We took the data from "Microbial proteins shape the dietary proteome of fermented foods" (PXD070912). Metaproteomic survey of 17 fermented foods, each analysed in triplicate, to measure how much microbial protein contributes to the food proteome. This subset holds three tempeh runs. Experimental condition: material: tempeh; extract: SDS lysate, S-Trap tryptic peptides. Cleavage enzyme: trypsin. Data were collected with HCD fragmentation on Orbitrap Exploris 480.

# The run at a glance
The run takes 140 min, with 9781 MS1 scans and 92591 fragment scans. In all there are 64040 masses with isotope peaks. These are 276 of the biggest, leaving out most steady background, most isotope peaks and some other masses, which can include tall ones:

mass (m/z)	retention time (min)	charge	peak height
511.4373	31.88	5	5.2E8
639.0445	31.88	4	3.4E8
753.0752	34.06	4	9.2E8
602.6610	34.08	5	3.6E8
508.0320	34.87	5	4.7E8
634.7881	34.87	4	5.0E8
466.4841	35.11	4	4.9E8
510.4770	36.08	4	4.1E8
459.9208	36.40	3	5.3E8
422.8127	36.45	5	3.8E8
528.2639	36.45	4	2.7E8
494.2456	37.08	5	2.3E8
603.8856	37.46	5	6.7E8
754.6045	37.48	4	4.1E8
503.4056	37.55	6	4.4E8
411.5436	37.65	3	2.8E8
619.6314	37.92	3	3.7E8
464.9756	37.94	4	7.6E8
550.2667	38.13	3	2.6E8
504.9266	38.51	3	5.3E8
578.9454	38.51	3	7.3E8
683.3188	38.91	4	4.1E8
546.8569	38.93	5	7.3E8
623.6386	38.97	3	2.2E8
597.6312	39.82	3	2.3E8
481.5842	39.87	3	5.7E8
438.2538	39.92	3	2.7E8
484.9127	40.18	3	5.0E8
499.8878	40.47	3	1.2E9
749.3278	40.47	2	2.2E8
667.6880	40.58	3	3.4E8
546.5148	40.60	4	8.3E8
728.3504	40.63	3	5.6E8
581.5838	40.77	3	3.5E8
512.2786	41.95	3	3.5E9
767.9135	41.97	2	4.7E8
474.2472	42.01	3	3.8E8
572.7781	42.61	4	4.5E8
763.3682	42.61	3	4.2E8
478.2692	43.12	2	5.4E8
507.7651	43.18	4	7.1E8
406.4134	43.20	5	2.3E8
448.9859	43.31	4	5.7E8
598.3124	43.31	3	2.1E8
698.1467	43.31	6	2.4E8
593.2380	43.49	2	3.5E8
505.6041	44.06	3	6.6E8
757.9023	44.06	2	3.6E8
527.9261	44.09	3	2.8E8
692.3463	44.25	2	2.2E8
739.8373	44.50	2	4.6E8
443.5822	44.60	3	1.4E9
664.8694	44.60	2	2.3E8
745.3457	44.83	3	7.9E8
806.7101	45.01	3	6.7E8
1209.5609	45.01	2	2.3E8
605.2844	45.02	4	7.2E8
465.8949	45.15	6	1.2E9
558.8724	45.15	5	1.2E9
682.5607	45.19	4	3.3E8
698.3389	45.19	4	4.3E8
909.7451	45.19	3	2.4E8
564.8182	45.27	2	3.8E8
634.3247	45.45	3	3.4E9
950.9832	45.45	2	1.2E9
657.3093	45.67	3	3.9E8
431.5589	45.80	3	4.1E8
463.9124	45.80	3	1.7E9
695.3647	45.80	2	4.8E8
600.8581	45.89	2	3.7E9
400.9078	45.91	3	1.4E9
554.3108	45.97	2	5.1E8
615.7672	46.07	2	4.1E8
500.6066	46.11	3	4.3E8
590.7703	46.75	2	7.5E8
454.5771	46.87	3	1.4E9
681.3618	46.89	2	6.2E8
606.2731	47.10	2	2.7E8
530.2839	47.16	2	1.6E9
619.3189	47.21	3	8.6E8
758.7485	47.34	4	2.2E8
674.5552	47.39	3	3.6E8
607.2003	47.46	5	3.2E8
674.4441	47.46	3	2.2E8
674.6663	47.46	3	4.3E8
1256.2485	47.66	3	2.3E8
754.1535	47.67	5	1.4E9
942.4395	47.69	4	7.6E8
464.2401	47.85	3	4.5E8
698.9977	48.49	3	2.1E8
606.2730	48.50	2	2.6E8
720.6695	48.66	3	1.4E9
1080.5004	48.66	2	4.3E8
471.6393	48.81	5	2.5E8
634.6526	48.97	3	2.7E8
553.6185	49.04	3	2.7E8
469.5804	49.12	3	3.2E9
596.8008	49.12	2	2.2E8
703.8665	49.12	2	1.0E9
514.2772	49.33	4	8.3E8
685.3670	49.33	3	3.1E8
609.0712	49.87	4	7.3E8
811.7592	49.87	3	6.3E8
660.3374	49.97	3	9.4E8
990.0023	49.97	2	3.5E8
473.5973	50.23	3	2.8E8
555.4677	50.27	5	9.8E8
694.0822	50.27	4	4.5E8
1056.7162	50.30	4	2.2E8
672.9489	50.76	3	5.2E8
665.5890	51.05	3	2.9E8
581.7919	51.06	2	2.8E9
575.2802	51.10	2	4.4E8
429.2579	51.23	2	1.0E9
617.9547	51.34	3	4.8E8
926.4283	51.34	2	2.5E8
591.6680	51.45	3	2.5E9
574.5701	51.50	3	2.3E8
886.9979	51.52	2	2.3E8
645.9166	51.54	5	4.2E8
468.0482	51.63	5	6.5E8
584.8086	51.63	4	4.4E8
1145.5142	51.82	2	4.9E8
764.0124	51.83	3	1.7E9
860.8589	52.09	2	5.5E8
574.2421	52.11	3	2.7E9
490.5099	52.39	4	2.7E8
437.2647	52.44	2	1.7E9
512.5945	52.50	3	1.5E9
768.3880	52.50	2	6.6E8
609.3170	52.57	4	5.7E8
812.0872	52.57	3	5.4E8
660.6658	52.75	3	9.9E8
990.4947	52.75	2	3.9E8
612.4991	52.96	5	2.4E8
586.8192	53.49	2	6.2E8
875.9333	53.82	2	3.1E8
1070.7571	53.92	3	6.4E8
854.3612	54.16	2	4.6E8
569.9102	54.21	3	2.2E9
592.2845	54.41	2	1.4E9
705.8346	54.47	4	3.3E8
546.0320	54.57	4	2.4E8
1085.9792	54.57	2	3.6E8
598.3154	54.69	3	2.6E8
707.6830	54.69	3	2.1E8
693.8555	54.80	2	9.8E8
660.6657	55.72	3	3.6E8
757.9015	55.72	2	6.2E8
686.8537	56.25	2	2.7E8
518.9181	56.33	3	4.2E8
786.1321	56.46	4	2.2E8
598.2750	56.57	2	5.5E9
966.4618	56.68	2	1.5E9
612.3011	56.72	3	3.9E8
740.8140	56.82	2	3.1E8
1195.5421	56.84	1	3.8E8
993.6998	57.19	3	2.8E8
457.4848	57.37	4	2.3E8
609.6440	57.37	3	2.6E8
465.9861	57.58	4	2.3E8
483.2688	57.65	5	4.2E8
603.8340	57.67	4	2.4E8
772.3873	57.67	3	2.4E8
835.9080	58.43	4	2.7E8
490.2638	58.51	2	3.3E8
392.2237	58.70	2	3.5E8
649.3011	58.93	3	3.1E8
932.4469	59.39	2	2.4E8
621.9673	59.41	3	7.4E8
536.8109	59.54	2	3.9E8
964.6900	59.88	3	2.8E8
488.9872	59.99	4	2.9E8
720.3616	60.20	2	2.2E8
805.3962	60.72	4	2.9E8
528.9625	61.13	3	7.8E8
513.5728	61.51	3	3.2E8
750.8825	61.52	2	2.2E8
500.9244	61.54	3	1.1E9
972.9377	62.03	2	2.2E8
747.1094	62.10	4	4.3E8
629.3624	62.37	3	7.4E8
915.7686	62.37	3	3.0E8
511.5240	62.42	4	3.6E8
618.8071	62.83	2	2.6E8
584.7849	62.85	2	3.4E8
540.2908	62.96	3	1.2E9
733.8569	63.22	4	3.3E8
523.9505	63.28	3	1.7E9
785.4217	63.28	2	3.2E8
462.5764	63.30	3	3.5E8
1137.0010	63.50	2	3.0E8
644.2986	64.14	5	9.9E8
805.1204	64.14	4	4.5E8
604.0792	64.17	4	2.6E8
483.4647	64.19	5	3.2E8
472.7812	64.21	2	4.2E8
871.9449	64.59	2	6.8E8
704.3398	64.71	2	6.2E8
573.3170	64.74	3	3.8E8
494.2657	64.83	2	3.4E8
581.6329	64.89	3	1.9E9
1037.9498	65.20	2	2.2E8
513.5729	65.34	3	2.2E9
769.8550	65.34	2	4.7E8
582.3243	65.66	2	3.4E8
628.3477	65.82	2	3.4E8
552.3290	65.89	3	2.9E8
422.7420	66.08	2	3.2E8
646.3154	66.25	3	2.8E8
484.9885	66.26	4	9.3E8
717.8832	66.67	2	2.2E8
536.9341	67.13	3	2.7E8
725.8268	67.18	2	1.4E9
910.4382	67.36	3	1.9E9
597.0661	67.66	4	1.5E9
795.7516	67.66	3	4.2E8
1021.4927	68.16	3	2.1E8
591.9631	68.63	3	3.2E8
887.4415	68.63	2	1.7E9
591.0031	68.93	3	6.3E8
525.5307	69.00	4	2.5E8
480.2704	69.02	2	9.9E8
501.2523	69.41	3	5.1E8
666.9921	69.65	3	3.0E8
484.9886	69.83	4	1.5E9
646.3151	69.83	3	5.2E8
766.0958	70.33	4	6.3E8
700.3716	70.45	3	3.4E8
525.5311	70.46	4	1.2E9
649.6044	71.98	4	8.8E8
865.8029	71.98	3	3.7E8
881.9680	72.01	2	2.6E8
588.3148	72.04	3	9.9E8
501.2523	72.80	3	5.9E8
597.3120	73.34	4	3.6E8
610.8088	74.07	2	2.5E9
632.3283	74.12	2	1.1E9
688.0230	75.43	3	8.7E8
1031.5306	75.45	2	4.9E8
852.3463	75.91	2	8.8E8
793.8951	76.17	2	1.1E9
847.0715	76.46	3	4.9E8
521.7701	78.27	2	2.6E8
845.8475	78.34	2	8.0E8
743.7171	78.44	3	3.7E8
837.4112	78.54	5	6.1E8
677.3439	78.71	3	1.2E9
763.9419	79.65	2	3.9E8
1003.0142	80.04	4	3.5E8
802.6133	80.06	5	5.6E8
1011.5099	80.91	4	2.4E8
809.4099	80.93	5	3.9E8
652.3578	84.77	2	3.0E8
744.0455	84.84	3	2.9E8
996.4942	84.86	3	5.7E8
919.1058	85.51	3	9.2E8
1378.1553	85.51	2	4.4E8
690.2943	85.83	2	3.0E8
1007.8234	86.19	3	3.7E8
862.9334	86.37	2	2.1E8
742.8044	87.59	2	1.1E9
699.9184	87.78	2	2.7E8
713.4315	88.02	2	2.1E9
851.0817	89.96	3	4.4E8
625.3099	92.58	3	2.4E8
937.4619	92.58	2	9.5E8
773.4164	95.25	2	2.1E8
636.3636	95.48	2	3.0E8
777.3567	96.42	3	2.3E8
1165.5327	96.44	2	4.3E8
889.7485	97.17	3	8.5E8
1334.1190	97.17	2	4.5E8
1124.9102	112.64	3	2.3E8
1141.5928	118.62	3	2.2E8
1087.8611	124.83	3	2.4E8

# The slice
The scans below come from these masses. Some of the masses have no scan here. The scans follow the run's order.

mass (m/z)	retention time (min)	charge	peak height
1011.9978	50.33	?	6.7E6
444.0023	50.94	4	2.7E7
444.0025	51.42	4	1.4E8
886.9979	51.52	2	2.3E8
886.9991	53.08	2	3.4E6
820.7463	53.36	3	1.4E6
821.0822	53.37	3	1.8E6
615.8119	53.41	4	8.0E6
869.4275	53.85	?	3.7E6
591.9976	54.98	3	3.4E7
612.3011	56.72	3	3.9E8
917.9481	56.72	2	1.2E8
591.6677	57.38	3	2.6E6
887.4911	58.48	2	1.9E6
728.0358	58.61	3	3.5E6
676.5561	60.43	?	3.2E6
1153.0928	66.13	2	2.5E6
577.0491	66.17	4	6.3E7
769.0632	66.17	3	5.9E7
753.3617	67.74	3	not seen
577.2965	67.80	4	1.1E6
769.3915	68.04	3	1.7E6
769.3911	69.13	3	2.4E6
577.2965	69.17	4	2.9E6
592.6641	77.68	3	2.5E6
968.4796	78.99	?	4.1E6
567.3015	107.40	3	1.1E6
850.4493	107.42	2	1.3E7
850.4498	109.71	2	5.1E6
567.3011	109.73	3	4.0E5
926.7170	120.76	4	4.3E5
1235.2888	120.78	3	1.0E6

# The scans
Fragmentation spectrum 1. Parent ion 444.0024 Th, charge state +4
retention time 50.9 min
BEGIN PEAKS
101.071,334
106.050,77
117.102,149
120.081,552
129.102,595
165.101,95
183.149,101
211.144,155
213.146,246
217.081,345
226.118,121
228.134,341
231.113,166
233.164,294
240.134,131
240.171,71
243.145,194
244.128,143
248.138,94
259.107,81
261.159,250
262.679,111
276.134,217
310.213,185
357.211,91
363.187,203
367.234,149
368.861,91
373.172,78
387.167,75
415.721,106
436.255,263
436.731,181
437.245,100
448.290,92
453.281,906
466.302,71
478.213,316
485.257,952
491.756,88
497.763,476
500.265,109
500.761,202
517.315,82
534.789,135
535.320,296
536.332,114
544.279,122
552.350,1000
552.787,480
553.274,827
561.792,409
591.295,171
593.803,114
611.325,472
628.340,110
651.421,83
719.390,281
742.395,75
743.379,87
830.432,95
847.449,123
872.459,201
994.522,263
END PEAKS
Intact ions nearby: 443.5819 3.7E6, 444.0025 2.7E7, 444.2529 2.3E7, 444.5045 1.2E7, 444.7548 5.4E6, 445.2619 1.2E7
Ions assigned:
561.792 y9(2+)
611.325 y10(2+)
453.281 b4
552.350 b5
651.421 b6
552.787 y9-H2O(2+)
553.274 y9-NH3(2+)
211.144 b2-NH3
436.255 b4-NH3
535.320 b5-NH3
357.211 int KLD
101.071 immonium Q
120.081 immonium F
Top hit: KVQPVVDFTVKLDER [0.60]

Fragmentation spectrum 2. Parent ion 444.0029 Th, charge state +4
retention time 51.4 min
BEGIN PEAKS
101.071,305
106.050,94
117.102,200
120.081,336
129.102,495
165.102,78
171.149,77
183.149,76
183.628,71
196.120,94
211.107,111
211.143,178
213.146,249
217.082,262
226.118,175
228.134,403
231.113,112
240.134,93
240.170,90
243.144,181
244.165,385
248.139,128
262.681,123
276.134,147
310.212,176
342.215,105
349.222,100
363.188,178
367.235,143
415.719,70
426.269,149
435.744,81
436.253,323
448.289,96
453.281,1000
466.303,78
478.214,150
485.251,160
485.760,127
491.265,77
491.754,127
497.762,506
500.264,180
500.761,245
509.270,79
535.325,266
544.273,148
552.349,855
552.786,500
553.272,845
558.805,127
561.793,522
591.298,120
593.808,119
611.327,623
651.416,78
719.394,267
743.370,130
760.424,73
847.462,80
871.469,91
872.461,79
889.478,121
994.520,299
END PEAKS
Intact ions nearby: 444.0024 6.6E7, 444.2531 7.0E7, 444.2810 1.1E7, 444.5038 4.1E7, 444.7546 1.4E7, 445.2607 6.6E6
Ions assigned:
561.793 y9(2+)
611.327 y10(2+)
453.281 b4
552.349 b5
651.416 b6
552.786 y9-H2O(2+)
211.143 b2-NH3
436.253 b4-NH3
535.325 b5-NH3
101.071 immonium Q
120.081 immonium F
Top hit: KVQPVVDFTVKLDER [0.60]

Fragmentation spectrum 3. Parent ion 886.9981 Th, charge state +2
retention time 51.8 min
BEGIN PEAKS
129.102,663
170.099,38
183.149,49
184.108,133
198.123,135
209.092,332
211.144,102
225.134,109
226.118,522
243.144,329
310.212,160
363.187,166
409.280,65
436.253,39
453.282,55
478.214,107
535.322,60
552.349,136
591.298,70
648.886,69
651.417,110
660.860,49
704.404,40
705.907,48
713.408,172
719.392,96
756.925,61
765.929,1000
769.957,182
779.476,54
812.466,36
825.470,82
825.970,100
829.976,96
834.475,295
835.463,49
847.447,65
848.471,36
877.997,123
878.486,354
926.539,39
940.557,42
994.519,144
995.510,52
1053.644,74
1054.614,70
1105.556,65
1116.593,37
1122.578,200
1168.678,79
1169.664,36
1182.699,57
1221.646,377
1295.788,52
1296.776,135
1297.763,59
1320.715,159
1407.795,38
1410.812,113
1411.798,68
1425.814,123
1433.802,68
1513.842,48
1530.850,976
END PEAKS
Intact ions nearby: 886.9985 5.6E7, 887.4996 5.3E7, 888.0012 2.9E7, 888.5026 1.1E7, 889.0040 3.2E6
Ions assigned:
1122.578 y9
1221.646 y10
1320.715 y11
660.860 y11(2+)
453.282 b4
552.349 b5
651.417 b6
1105.556 y9-NH3
211.144 b2-NH3
436.253 b4-NH3
535.322 b5-NH3
877.997 prec-H2O(2+)
878.486 prec-NH3(2+)
Top hit: KVQPVVDFTVKLDER [0.55]

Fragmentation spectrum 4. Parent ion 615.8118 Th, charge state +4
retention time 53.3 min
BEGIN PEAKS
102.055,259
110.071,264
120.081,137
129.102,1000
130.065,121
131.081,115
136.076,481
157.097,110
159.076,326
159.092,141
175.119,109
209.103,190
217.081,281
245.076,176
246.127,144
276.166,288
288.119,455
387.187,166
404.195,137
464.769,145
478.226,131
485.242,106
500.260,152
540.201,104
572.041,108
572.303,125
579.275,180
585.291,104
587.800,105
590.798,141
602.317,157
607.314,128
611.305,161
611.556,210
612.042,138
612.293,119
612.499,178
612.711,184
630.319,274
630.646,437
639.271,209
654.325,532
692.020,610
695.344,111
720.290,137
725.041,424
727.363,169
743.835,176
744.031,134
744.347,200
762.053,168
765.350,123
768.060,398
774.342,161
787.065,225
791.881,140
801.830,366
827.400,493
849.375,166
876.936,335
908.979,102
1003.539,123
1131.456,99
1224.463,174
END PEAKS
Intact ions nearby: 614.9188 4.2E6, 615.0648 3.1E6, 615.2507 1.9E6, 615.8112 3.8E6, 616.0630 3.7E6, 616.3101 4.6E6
Ions assigned:
175.119 y1
464.769 y9(2+)
630.319 y12(2+)
727.363 y14(2+)
485.242 y14(3+)
791.881 y15(2+)
827.400 y16(2+)
876.936 y17(2+)
630.646 y18(3+)
654.325 y19(3+)
692.020 y20(3+)
725.041 y21(3+)
768.060 y22(3+)
787.065 y23(3+)
159.076 b2
288.119 b3
387.187 b4
131.081 a2
611.305 prec-H2O(4+)
611.556 prec-NH3(4+)
217.081 int SE
245.076 int ED
102.055 immonium E
110.071 immonium H
Top hit: TGEVIAHVAEGHSEDVDRAVAAAR [0.99]
Probable co-eluting peptide: HASDEVYLGERDNPNWTSDTR (4+, m/z 616.28): b2 209.103, y2 276.166, y4 478.226, b5 540.201, y5 579.275, b6 639.271, y6 765.350

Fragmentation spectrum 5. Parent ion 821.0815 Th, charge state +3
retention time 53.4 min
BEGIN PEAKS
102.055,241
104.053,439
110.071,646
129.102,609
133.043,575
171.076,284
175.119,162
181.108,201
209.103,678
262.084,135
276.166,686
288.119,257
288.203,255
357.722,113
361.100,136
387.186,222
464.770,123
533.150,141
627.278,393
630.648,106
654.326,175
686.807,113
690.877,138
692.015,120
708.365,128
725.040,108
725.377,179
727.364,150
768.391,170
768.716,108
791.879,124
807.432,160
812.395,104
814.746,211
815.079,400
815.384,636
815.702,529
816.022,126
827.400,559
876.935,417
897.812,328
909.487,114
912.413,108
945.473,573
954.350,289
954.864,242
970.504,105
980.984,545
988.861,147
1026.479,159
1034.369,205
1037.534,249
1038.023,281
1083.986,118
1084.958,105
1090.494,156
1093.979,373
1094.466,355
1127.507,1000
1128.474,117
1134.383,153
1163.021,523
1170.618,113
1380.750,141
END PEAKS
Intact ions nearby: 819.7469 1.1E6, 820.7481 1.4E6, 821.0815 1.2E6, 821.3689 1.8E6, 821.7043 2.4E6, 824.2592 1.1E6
Ions assigned:
175.119 y1
357.722 y7(2+)
464.770 y9(2+)
727.364 y14(2+)
791.879 y15(2+)
827.400 y16(2+)
876.935 y17(2+)
945.473 y18(2+)
980.984 y19(2+)
1037.534 y20(2+)
725.040 y21(3+)
288.119 b3
387.186 b4
708.365 b7
807.432 b8
814.746 prec-H2O(3+)
815.079 prec-NH3(3+)
102.055 immonium E
110.071 immonium H
725.377 y21(3+) iso1
Top hit: TGEVIAHVAEGHSEDVDRAVAAAR selected as M+1 [0.90]

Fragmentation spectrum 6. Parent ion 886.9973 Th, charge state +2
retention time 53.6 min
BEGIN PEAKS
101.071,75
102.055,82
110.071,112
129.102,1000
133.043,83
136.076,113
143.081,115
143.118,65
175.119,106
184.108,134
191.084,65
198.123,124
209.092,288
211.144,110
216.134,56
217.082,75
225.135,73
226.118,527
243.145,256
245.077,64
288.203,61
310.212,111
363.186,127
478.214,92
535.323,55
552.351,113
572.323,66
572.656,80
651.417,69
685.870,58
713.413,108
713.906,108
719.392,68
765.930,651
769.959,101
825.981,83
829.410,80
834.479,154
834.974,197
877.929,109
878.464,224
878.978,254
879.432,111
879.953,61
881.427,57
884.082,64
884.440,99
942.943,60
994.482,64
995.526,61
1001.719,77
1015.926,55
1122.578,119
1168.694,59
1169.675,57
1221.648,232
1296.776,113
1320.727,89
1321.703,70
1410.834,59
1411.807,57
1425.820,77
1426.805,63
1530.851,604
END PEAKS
Ions assigned:
175.119 y1
1122.578 y9
1221.648 y10
1320.727 y11
552.351 b5
651.417 b6
211.144 b2-NH3
535.323 b5-NH3
101.071 immonium Q
102.055 immonium E
Top hit: KVQPVVDFTVKLDER [0.90]

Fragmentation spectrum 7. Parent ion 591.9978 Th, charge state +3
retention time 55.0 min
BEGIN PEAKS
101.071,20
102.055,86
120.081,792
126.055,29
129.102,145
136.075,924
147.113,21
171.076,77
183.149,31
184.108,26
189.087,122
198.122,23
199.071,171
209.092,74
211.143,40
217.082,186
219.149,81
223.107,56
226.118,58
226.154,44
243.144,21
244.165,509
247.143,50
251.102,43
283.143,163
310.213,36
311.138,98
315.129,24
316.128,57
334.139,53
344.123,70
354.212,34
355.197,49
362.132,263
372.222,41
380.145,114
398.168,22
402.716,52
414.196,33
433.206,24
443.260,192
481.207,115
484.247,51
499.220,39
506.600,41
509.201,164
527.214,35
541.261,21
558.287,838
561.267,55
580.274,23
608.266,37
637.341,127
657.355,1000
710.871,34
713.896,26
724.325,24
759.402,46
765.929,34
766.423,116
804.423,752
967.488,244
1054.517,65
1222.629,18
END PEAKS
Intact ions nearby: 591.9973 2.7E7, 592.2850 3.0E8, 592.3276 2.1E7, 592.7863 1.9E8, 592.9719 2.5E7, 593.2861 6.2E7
Ions assigned:
1222.629 y10
211.143 b2-NH3
101.071 immonium Q
102.055 immonium E
120.081 immonium F
Top hit: KVQPVVDFTVKLDER(cit) [0.30]; alternatively KVQ(deam)PVVDFTVKLDER [0.10]
Too few site-determining ions to place the modification firmly.

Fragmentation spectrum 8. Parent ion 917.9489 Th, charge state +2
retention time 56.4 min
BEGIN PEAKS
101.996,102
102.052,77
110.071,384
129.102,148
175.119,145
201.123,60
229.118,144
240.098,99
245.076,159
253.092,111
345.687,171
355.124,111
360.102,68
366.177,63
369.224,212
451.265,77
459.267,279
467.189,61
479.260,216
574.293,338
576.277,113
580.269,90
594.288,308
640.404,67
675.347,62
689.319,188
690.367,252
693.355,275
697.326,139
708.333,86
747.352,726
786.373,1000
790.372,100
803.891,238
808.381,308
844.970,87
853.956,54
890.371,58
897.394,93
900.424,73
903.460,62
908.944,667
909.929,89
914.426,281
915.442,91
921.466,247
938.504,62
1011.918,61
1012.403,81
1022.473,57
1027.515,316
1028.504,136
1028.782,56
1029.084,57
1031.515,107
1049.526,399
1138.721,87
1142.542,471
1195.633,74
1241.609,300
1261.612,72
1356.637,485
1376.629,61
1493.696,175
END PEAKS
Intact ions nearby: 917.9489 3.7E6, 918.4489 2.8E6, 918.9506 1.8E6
Ions assigned:
175.119 y1
459.267 y5
574.293 y6
689.319 y7
786.373 y8
914.426 y9
1027.515 y10
1142.542 y11
1241.609 y12
1356.637 y13
1493.696 y14
747.352 y14(2+)
803.891 y15(2+)
229.118 b2
479.260 b4
594.288 b5
693.355 b6
808.381 b7
921.466 b8
1049.526 b9
1261.612 b11
1376.629 b12
576.277 b5-H2O
675.347 b6-H2O
790.372 b7-H2O
903.460 b8-H2O
1031.515 b9-H2O
201.123 a2
451.265 a4
908.944 prec-H2O(2+)
253.092 int HD
366.177 int IHD
467.189 int HDVD
110.071 immonium H
Top hit: EVIHDVDIQPDDAAAAR [0.99]

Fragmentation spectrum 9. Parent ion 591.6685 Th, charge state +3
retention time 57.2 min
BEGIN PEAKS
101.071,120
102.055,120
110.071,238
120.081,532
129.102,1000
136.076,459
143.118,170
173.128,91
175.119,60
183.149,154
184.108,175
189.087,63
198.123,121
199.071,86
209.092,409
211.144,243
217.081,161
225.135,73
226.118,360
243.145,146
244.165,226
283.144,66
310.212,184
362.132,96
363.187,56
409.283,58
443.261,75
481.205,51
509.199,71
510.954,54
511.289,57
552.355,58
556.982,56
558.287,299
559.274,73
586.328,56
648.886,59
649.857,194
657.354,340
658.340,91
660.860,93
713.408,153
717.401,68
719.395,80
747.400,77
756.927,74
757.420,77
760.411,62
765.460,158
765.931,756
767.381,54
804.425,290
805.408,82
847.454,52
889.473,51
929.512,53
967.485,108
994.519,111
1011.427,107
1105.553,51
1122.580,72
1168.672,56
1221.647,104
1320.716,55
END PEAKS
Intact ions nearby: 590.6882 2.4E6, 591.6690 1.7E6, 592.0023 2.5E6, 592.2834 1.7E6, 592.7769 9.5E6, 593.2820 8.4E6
The same neutral mass as scan 6, at another charge, but 4 min later. The peaks in common include scan 6's b5, y1, y9, y10 and y11.
Ions assigned:
175.119 y1
1122.580 y9
1221.647 y10
1320.716 y11
660.860 y11(2+)
552.355 b5
1105.553 y9-NH3
211.144 b2-NH3
101.071 immonium Q
102.055 immonium E
120.081 immonium F
Top hit: KVQPVVDFTVKLDER [0.90]
Probable co-eluting peptide: ESYFVDAQPK (2+, m/z 592.28): b2 217.081, y2 244.165, y4 443.261, y5 558.287, y6 657.354, y7 804.425, y8 967.485

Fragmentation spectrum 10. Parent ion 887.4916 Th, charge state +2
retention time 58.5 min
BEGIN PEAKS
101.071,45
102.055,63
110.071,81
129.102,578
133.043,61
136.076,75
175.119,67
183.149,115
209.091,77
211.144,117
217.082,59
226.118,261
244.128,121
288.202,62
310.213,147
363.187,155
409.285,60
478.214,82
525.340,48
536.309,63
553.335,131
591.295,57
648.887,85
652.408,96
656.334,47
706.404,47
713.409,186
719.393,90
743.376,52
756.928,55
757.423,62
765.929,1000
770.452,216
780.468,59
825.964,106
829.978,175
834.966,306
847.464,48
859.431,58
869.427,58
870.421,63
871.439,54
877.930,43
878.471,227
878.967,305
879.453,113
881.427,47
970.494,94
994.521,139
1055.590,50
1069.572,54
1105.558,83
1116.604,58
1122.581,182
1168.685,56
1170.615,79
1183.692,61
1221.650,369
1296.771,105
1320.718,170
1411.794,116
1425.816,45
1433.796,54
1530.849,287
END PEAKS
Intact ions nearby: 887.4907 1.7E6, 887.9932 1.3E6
Relative to scan 9, the neutral mass is about 0.98 Da heavier. Recurring here: that scan's y1, y9, y10 and y11. Moved by the same mass: that scan's b5 to 553.335.
Ions assigned:
175.119 y1
1122.581 y9
1221.650 y10
1320.718 y11
553.335 b5
652.408 b6
1105.558 y9-NH3
211.144 b2-NH3
536.309 b5-NH3
525.340 a5
102.055 immonium E
Top hit: KVQ(deam)PVVDFTVKLDER [0.60]

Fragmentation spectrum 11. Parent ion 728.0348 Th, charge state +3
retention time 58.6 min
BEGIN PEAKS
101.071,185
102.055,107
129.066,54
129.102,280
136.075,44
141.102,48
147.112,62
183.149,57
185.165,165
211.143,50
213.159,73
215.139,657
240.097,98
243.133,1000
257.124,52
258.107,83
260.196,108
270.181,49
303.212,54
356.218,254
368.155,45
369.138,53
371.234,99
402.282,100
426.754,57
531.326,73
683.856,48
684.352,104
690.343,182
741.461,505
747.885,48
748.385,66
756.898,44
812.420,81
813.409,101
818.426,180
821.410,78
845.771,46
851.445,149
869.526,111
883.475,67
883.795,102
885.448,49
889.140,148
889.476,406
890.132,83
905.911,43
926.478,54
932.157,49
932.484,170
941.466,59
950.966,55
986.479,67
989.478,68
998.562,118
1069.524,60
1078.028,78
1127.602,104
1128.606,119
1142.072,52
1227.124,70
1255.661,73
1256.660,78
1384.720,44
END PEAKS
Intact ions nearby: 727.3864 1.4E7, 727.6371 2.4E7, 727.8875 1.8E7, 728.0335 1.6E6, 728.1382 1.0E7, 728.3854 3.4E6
Ions assigned:
147.112 y1
303.212 y2
402.282 y3
531.326 y4
741.461 y6
371.234 y6(2+)
869.526 y7
998.562 y8
1127.602 y9
1255.661 y10
258.107 b2
129.102 y1-H2O
426.754 y7-NH3(2+)
683.856 y11-NH3(2+)
747.885 y12-NH3(2+)
889.476 y14-H2O(2+)
240.097 b2-H2O
368.155 b3-H2O
369.138 b3-NH3
102.055 a1
101.071 immonium Q
684.352 y11-NH3(2+) iso1
748.385 y12-NH3(2+) iso1
1128.606 y9 iso1
1256.660 y10 iso1
Top hit: EQQQRQQQEEQPLEVRK selected as M+1 [0.35]; alternatively EQQQRQ(deam)QQEEQPLEVRK [0.20]; alternatively EQQQRQQ(deam)QEEQPLEVRK [0.20]; alternatively EQQQ(deam)RQQQEEQPLEVRK [0.15]
Either deamidation, or the instrument picked a heavier isotope.

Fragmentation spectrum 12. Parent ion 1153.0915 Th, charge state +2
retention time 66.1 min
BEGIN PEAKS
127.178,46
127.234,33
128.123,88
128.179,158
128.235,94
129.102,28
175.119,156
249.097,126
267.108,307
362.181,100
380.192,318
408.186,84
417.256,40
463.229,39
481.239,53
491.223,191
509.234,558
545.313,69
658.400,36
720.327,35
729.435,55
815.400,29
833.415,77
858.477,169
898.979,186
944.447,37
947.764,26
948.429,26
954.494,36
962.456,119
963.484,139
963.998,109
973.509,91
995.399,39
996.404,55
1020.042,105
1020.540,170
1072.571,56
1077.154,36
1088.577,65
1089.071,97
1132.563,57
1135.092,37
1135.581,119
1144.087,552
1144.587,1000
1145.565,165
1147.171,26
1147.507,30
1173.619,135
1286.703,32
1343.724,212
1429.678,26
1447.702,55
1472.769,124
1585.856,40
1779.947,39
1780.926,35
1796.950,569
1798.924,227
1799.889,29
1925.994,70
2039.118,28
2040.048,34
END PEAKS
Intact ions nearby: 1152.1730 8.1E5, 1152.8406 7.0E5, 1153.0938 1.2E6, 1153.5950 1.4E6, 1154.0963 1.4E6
Ions assigned:
175.119 y1
417.256 y3
545.313 y4
658.400 y5
729.435 y6
858.477 y7
973.509 y8
1072.571 y9
1173.619 y10
1286.703 y11
1343.724 y12
1472.769 y13
1585.856 y14
1796.950 y16
898.979 y16(2+)
1925.994 y17
1020.042 y18(2+)
1088.577 y19(2+)
267.108 b2
380.192 b3
509.234 b4
720.327 b6
833.415 b7
962.456 b8
1132.563 b10
1447.702 b13
954.494 y17-H2O(2+)
249.097 b2-H2O
362.181 b3-H2O
491.223 b4-H2O
815.400 b7-H2O
944.447 b8-H2O
481.239 a4
1144.087 prec-H2O(2+)
1144.587 prec-NH3(2+)
1020.540 y18(2+) iso1
1089.071 y19(2+) iso1
Top hit: EHLEPNLEGLTVDEAIQNKR [0.99]

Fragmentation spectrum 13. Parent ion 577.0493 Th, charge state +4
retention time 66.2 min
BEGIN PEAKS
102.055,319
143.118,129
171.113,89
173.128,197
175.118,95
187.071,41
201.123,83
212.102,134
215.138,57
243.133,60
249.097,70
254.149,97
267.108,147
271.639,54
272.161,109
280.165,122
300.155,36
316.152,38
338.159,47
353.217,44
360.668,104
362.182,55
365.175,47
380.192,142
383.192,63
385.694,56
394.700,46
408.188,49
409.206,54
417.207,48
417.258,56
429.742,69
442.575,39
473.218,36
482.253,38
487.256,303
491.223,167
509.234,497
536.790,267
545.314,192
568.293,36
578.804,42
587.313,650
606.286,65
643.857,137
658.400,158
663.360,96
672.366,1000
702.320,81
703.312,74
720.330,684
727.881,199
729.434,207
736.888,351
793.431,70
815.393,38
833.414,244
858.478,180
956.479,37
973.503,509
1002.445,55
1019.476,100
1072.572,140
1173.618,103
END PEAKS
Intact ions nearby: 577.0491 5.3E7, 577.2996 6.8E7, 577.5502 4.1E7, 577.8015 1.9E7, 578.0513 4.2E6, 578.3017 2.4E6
The same neutral mass as scan 12, in a different charge state and at about the same time. The peaks in common include scan 12's y3, y4, y5, y6, y7, y8, y9 and y10.
Ions assigned:
175.118 y1
417.258 y3
545.314 y4
658.400 y5
729.434 y6
858.478 y7
429.742 y7(2+)
973.503 y8
487.256 y8(2+)
1072.572 y9
536.790 y9(2+)
1173.618 y10
587.313 y10(2+)
643.857 y11(2+)
672.366 y12(2+)
736.888 y13(2+)
793.431 y14(2+)
482.253 y17(4+)
267.108 b2
380.192 b3
509.234 b4
606.286 b5
720.330 b6
360.668 b6(2+)
833.414 b7
417.207 b7(2+)
1019.476 b9
956.479 y8-NH3
578.804 y10-NH3(2+)
663.360 y12-H2O(2+)
727.881 y13-H2O(2+)
249.097 b2-H2O
362.182 b3-H2O
491.223 b4-H2O
702.320 b6-H2O
473.218 b8-NH3(2+)
1002.445 b9-NH3
102.055 a1
143.118 int GL-CO
171.113 int GL
173.128 int TV-CO
187.071 int EG
201.123 int TV
212.102 int PN
215.138 int LT
243.133 int LE
254.149 int GLT-H2O
272.161 int GLT
300.155 int LEG
316.152 int TVD
Top hit: EHLEPNLEGLTVDEAIQNKR [0.99]

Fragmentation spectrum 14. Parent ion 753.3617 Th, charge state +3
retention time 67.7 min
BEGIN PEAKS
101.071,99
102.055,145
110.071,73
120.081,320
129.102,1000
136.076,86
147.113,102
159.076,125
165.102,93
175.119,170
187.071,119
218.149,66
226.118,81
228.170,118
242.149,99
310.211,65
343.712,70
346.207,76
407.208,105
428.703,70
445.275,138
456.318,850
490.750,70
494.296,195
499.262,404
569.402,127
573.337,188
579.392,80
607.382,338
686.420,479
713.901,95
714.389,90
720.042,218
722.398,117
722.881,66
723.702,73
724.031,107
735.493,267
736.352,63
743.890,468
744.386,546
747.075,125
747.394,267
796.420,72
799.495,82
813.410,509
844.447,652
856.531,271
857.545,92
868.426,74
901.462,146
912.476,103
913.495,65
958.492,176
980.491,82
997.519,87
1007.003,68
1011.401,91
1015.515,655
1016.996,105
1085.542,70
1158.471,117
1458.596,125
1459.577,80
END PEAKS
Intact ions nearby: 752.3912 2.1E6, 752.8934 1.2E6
Ions assigned:
147.113 y1
218.149 y2
346.207 y3
445.275 y4
573.337 y5
686.420 y6
343.712 y6(2+)
799.495 y7
856.531 y8
187.071 b2
1011.401 b9
1158.471 b10
1458.596 b13
129.102 y1-H2O
159.076 a2
101.071 immonium Q
102.055 immonium E
110.071 immonium H
120.081 immonium F
Top hit: DATEVNHEDFNEGIIQVQAK selected as M+1 [0.85]

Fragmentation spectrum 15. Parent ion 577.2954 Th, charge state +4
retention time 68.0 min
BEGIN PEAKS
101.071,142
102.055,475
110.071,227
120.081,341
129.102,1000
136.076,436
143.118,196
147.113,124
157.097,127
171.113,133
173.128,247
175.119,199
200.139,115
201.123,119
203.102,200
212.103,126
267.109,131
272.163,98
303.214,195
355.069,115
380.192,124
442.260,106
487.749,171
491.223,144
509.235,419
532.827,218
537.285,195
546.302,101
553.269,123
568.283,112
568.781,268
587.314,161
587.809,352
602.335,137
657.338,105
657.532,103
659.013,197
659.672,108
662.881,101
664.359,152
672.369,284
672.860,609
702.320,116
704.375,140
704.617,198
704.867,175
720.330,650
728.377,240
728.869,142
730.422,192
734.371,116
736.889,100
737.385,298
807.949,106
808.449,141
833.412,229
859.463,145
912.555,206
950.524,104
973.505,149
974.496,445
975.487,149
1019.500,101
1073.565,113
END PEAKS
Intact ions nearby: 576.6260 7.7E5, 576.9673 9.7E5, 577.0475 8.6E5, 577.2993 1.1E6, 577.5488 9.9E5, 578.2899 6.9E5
Compared with scan 12, the neutral mass is about 0.98 Da heavier. Recurring here: scan 12's b2, b3, b4, b6, b7 and y1. Shifted by that mass: that scan's y4 to 546.302, y6 to 730.422, y7 to 859.463, y8 to 974.496, y9 to 1073.565.
Ions assigned:
175.119 y1
303.214 y2
546.302 y4
730.422 y6
859.463 y7
974.496 y8
487.749 y8(2+)
1073.565 y9
537.285 y9(2+)
587.809 y10(2+)
672.860 y12(2+)
737.385 y13(2+)
267.109 b2
380.192 b3
509.235 b4
720.330 b6
833.412 b7
728.377 y13-H2O(2+)
728.869 y13-NH3(2+)
491.223 b4-H2O
702.320 b6-H2O
102.055 a1
143.118 int GL-CO
171.113 int GL
173.128 int TV-CO
201.123 int TV
212.103 int PN
272.163 int GLT
101.071 immonium Q
110.071 immonium H
Top hit: EHLEPNLEGLTVDEAIQN(deam)KR [0.85]; alternatively EHLEPNLEGLTVDEAIQ(deam)NKR [0.15]
Too few site-determining ions to place the modification firmly.

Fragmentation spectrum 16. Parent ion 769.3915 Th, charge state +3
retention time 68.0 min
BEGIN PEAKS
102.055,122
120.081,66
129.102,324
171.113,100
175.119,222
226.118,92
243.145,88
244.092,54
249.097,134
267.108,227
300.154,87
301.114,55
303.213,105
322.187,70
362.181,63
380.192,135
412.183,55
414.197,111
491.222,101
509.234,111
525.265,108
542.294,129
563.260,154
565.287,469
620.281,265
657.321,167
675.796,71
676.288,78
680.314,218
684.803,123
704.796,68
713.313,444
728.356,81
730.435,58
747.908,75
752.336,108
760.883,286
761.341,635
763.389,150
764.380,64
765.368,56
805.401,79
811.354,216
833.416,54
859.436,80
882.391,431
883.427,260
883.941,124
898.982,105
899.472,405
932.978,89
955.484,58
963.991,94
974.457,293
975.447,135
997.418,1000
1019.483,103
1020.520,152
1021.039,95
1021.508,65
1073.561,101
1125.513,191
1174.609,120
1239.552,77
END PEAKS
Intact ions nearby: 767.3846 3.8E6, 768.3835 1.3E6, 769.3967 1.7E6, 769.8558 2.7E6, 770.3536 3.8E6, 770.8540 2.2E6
The same neutral mass as scan 15, at another charge and at about the same time. Shared peaks include that scan's b2, b3, b4, b7, y1, y2 and y9.
Ions assigned:
175.119 y1
303.213 y2
1073.561 y9
1174.609 y10
899.472 y16(2+)
963.991 y17(2+)
1020.520 y18(2+)
267.108 b2
380.192 b3
509.234 b4
833.416 b7
1019.483 b9
955.484 y17-NH3(2+)
249.097 b2-H2O
362.181 b3-H2O
491.222 b4-H2O
102.055 a1
763.389 prec-H2O(3+)
300.154 int LEG
414.197 int NLEG
Top hit: EHLEPNLEGLTVDEAIQN(deam)KR [0.70]; alternatively EHLEPNLEGLTVDEAIQ(deam)NKR [0.25]
Too few site-determining ions to place the modification firmly.

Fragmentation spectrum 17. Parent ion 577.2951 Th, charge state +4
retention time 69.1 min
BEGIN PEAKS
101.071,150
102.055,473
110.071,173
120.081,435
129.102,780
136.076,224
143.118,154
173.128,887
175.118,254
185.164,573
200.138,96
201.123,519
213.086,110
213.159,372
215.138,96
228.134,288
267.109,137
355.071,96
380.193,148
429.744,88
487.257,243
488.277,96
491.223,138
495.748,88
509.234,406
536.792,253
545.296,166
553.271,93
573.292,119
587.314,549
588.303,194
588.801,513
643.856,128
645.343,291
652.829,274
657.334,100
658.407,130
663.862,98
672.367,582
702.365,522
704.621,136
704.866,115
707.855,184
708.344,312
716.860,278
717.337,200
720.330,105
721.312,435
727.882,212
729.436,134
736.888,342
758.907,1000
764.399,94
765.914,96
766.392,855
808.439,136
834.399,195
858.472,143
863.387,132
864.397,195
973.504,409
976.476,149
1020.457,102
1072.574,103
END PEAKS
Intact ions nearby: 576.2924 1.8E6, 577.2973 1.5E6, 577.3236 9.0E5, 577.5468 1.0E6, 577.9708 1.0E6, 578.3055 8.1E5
Same precursor as scan 15. A modification may sit on another residue here, which would move the fragments between the two sites. Shared peaks include scan 15's b2, b3, b4 and y1.
Ions assigned:
175.118 y1
729.436 y6
858.472 y7
429.744 y7(2+)
973.504 y8
487.257 y8(2+)
1072.574 y9
536.792 y9(2+)
587.314 y10(2+)
643.856 y11(2+)
672.367 y12(2+)
736.888 y13(2+)
267.109 b2
380.193 b3
509.234 b4
721.312 b6
834.399 b7
1020.457 b9
727.882 y13-H2O(2+)
491.223 b4-H2O
102.055 a1
101.071 immonium Q
110.071 immonium H
Top hit: EHLEPN(deam)LEGLTVDEAIQNKR [0.95]

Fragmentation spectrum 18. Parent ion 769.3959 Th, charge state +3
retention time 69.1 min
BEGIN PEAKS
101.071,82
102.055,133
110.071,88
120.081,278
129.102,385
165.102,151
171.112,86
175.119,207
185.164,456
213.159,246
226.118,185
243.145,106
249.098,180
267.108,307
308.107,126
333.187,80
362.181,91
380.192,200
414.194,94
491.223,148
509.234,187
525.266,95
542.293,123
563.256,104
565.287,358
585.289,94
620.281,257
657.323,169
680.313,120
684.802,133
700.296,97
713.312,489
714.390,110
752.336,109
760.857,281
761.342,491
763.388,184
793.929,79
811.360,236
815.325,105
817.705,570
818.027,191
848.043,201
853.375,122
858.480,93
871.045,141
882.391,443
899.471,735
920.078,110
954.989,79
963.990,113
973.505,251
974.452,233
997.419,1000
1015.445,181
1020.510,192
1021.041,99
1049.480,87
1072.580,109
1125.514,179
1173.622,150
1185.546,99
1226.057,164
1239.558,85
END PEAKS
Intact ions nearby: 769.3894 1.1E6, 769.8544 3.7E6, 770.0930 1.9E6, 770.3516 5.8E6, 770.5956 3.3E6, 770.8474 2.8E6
The same neutral mass as scan 15, in a different charge state. A modification may sit on another residue here, which would move the fragments between the two sites. Shared peaks include that scan's b2, b3, b4 and y1.
Ions assigned:
175.119 y1
858.480 y7
973.505 y8
1072.580 y9
1173.622 y10
899.471 y16(2+)
963.990 y17(2+)
267.108 b2
380.192 b3
509.234 b4
954.989 y17-H2O(2+)
249.098 b2-H2O
362.181 b3-H2O
491.223 b4-H2O
102.055 a1
763.388 prec-H2O(3+)
101.071 immonium Q
110.071 immonium H
Top hit: EHLEPN(deam)LEGLTVDEAIQNKR [0.65]

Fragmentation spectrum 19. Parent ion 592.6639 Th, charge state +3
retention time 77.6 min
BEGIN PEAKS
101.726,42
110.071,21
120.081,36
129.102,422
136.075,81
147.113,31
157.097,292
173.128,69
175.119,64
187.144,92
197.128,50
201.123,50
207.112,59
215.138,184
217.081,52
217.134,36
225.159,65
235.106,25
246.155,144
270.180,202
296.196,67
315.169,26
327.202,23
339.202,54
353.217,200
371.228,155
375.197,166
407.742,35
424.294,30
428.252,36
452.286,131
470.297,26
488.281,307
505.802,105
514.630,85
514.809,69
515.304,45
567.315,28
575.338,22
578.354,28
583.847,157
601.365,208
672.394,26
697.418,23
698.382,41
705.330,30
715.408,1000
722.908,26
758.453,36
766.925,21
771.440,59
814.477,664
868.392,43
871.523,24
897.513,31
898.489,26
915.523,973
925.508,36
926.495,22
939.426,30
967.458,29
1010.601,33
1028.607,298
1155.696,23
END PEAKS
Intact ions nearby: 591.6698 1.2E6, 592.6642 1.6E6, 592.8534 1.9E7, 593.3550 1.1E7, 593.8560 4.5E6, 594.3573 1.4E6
Ions assigned:
147.113 y1
187.144 y3(2+)
1155.696 y10
578.354 y10(2+)
672.394 y12(2+)
722.908 y13(2+)
771.440 y14(2+)
514.630 y14(3+)
235.106 b2
129.102 y1-H2O
470.297 y4-H2O
207.112 a2
136.075 immonium Y
Top hit: YAPTTSPLSIEKDLLK [0.90]

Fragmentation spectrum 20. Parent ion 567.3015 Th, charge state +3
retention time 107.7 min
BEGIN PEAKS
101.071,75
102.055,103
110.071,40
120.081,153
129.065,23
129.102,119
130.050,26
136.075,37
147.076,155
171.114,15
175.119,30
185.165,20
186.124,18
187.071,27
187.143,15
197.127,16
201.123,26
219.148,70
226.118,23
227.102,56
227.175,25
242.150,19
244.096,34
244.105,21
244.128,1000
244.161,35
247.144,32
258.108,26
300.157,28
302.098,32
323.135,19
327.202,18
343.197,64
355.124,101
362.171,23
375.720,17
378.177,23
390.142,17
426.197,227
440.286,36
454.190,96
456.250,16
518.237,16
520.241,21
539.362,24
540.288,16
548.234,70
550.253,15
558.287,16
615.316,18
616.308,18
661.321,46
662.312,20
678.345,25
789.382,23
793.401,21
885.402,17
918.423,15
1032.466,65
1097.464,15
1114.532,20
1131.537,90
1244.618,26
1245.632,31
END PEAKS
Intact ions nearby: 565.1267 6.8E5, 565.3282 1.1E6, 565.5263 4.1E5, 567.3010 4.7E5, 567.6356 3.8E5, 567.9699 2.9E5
Ions assigned:
147.076 y1
244.128 y2
343.197 y3
247.144 b2
362.171 b3
548.234 b5
661.321 b6
789.382 b7
918.423 b8
1032.466 b10
1131.537 b11
1244.618 b12
129.065 y1-H2O
130.050 y1-NH3
226.118 y2-H2O
227.102 y2-NH3
219.148 a2
520.241 a5
187.071 int GE
197.127 int VP
227.175 int LI
242.150 int LQ
258.108 int QE
300.157 int GEL
302.098 int DGE
327.202 int GGVL
101.071 immonium Q
102.055 immonium E
120.081 immonium F
1245.632 b12 iso1
Top hit: VFDGELQEGGVLIVPQ [0.99]

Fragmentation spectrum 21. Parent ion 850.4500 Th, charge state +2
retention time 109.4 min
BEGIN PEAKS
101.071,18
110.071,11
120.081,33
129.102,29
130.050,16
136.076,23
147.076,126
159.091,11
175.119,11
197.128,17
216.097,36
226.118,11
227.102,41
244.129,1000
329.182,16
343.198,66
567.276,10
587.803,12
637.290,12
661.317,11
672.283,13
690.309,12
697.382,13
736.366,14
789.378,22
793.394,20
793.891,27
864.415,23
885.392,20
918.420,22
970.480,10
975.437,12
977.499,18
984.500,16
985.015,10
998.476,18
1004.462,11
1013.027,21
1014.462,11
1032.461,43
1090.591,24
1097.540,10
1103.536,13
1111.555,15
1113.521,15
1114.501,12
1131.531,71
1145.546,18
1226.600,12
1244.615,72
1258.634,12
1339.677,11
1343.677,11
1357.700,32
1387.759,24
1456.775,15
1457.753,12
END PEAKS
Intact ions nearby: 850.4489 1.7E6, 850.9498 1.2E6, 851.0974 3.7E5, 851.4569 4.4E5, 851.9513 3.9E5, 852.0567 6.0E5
Same neutral mass as scan 20, in a different charge state, but 2 min later. The peaks in common include scan 20's b7, b8, b10, b11, b12, y1, y2 and y3.
Ions assigned:
147.076 y1
244.129 y2
343.198 y3
661.317 b6
789.378 b7
918.420 b8
975.437 b9
1032.461 b10
1131.531 b11
1244.615 b12
1357.700 b13
1456.775 b14
130.050 y1-NH3
226.118 y2-H2O
227.102 y2-NH3
1113.521 b11-H2O
1114.501 b11-NH3
1226.600 b12-H2O
1339.677 b13-H2O
1004.462 a10
1103.536 a11
197.128 int VP
101.071 immonium Q
120.081 immonium F
Top hit: VFDGELQEGGVLIVPQ [0.99]

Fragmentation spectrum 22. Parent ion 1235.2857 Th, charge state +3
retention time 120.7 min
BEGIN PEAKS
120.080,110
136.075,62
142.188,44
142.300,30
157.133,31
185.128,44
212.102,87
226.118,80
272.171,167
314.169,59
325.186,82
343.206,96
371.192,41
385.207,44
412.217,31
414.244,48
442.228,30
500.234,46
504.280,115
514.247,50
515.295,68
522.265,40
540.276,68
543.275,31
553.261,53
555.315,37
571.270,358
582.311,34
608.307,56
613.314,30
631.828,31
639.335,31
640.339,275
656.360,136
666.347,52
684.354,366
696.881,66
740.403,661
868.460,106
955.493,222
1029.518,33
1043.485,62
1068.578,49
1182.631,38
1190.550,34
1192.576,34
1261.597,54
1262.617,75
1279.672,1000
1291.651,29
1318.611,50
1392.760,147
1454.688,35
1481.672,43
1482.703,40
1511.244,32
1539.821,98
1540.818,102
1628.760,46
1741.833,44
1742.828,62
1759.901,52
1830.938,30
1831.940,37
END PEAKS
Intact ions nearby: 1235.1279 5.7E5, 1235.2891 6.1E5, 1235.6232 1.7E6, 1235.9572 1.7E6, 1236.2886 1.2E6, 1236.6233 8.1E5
Ions assigned:
272.171 y2
343.206 y3
414.244 y4
515.295 y5
740.403 y8
868.460 y9
955.493 y10
1068.578 y11
1279.672 y13
640.339 y13(2+)
1392.760 y14
696.881 y14(2+)
1539.821 y15
1759.901 y17
1830.938 y18
185.128 b2
314.169 b3
385.207 b4
514.247 b5
571.270 b6
684.354 b7
1029.518 b10
1192.576 b11
1291.651 b12
631.828 y13-NH3(2+)
553.261 b6-H2O
666.347 b7-H2O
157.133 a2
543.275 a6
656.360 a7
212.102 int PN
226.118 int QP
325.186 int LPN
371.192 int AEGI
412.217 int PNLS
540.276 int PNLSQ
608.307 int PFTYV
120.080 immonium F
136.075 immonium Y
1540.818 y15 iso1
1831.940 y18 iso1
Top hit: AIEAEGIPFTYVSSNFFAGYFLPNLSQPGATAAPR [0.99]

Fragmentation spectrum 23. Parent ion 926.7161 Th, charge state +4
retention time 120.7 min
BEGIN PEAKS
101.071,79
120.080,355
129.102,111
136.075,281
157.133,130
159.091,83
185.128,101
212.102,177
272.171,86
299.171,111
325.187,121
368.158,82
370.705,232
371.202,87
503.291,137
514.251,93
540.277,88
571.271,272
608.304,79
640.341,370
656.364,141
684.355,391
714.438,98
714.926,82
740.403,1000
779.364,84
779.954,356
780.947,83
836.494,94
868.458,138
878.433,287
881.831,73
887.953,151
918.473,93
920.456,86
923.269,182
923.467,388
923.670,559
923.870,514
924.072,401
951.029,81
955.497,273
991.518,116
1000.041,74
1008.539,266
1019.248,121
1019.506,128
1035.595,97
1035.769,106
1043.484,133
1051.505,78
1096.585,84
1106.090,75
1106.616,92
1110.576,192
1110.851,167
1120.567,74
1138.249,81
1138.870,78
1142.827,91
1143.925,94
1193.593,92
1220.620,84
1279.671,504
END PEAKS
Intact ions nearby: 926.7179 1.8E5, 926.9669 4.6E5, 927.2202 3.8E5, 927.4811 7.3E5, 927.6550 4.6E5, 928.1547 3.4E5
Same neutral mass as scan 22, in a different charge state and at about the same time. Recurring here: that scan's b6, b7, y2, y8, y9, y10, y13 and y13(2+).
Ions assigned:
272.171 y2
740.403 y8
370.705 y8(2+)
868.458 y9
955.497 y10
1279.671 y13
640.341 y13(2+)
185.128 b2
514.251 b5
571.271 b6
684.355 b7
157.133 a2
656.364 a7
325.187 int LPN
368.158 int GYF
540.277 int PNLSQ
608.304 int PFTYV
101.071 immonium Q
120.080 immonium F
136.075 immonium Y
Top hit: AIEAEGIPFTYVSSNFFAGYFLPNLSQPGATAAPR [0.90]

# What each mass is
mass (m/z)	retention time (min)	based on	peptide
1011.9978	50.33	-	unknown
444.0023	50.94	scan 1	KVQPVVDFTVKLDER (uncertain)
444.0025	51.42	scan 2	KVQPVVDFTVKLDER (uncertain)
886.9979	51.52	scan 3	KVQPVVDFTVKLDER (uncertain)
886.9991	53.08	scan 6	KVQPVVDFTVKLDER
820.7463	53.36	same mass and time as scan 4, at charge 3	TGEVIAHVAEGHSEDVDRAVAAAR
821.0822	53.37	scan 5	TGEVIAHVAEGHSEDVDRAVAAAR selected as M+1
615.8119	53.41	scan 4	TGEVIAHVAEGHSEDVDRAVAAAR
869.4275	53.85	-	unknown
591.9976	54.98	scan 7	KVQPVVDFTVKLDER(cit) (only a guess)
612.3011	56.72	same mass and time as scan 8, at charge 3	EVIHDVDIQPDDAAAAR
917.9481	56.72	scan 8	EVIHDVDIQPDDAAAAR
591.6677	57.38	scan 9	KVQPVVDFTVKLDER
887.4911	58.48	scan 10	KVQ(deam)PVVDFTVKLDER (uncertain)
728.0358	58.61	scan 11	EQQQRQQQEEQPLEVRK selected as M+1 (uncertain)
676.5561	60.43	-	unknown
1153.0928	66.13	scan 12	EHLEPNLEGLTVDEAIQNKR
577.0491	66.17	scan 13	EHLEPNLEGLTVDEAIQNKR
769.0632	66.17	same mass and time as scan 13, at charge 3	EHLEPNLEGLTVDEAIQNKR
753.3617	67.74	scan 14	DATEVNHEDFNEGIIQVQAK selected as M+1
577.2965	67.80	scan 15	EHLEPNLEGLTVDEAIQN(deam)KR (site uncertain)
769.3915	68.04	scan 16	EHLEPNLEGLTVDEAIQN(deam)KR (site uncertain)
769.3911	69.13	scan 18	EHLEPN(deam)LEGLTVDEAIQNKR (uncertain)
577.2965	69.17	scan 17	EHLEPN(deam)LEGLTVDEAIQNKR
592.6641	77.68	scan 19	YAPTTSPLSIEKDLLK
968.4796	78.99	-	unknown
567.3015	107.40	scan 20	VFDGELQEGGVLIVPQ
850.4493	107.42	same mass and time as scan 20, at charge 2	VFDGELQEGGVLIVPQ
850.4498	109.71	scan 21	VFDGELQEGGVLIVPQ
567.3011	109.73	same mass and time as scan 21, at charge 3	VFDGELQEGGVLIVPQ
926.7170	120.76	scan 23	AIEAEGIPFTYVSSNFFAGYFLPNLSQPGATAAPR
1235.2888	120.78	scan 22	AIEAEGIPFTYVSSNFFAGYFLPNLSQPGATAAPR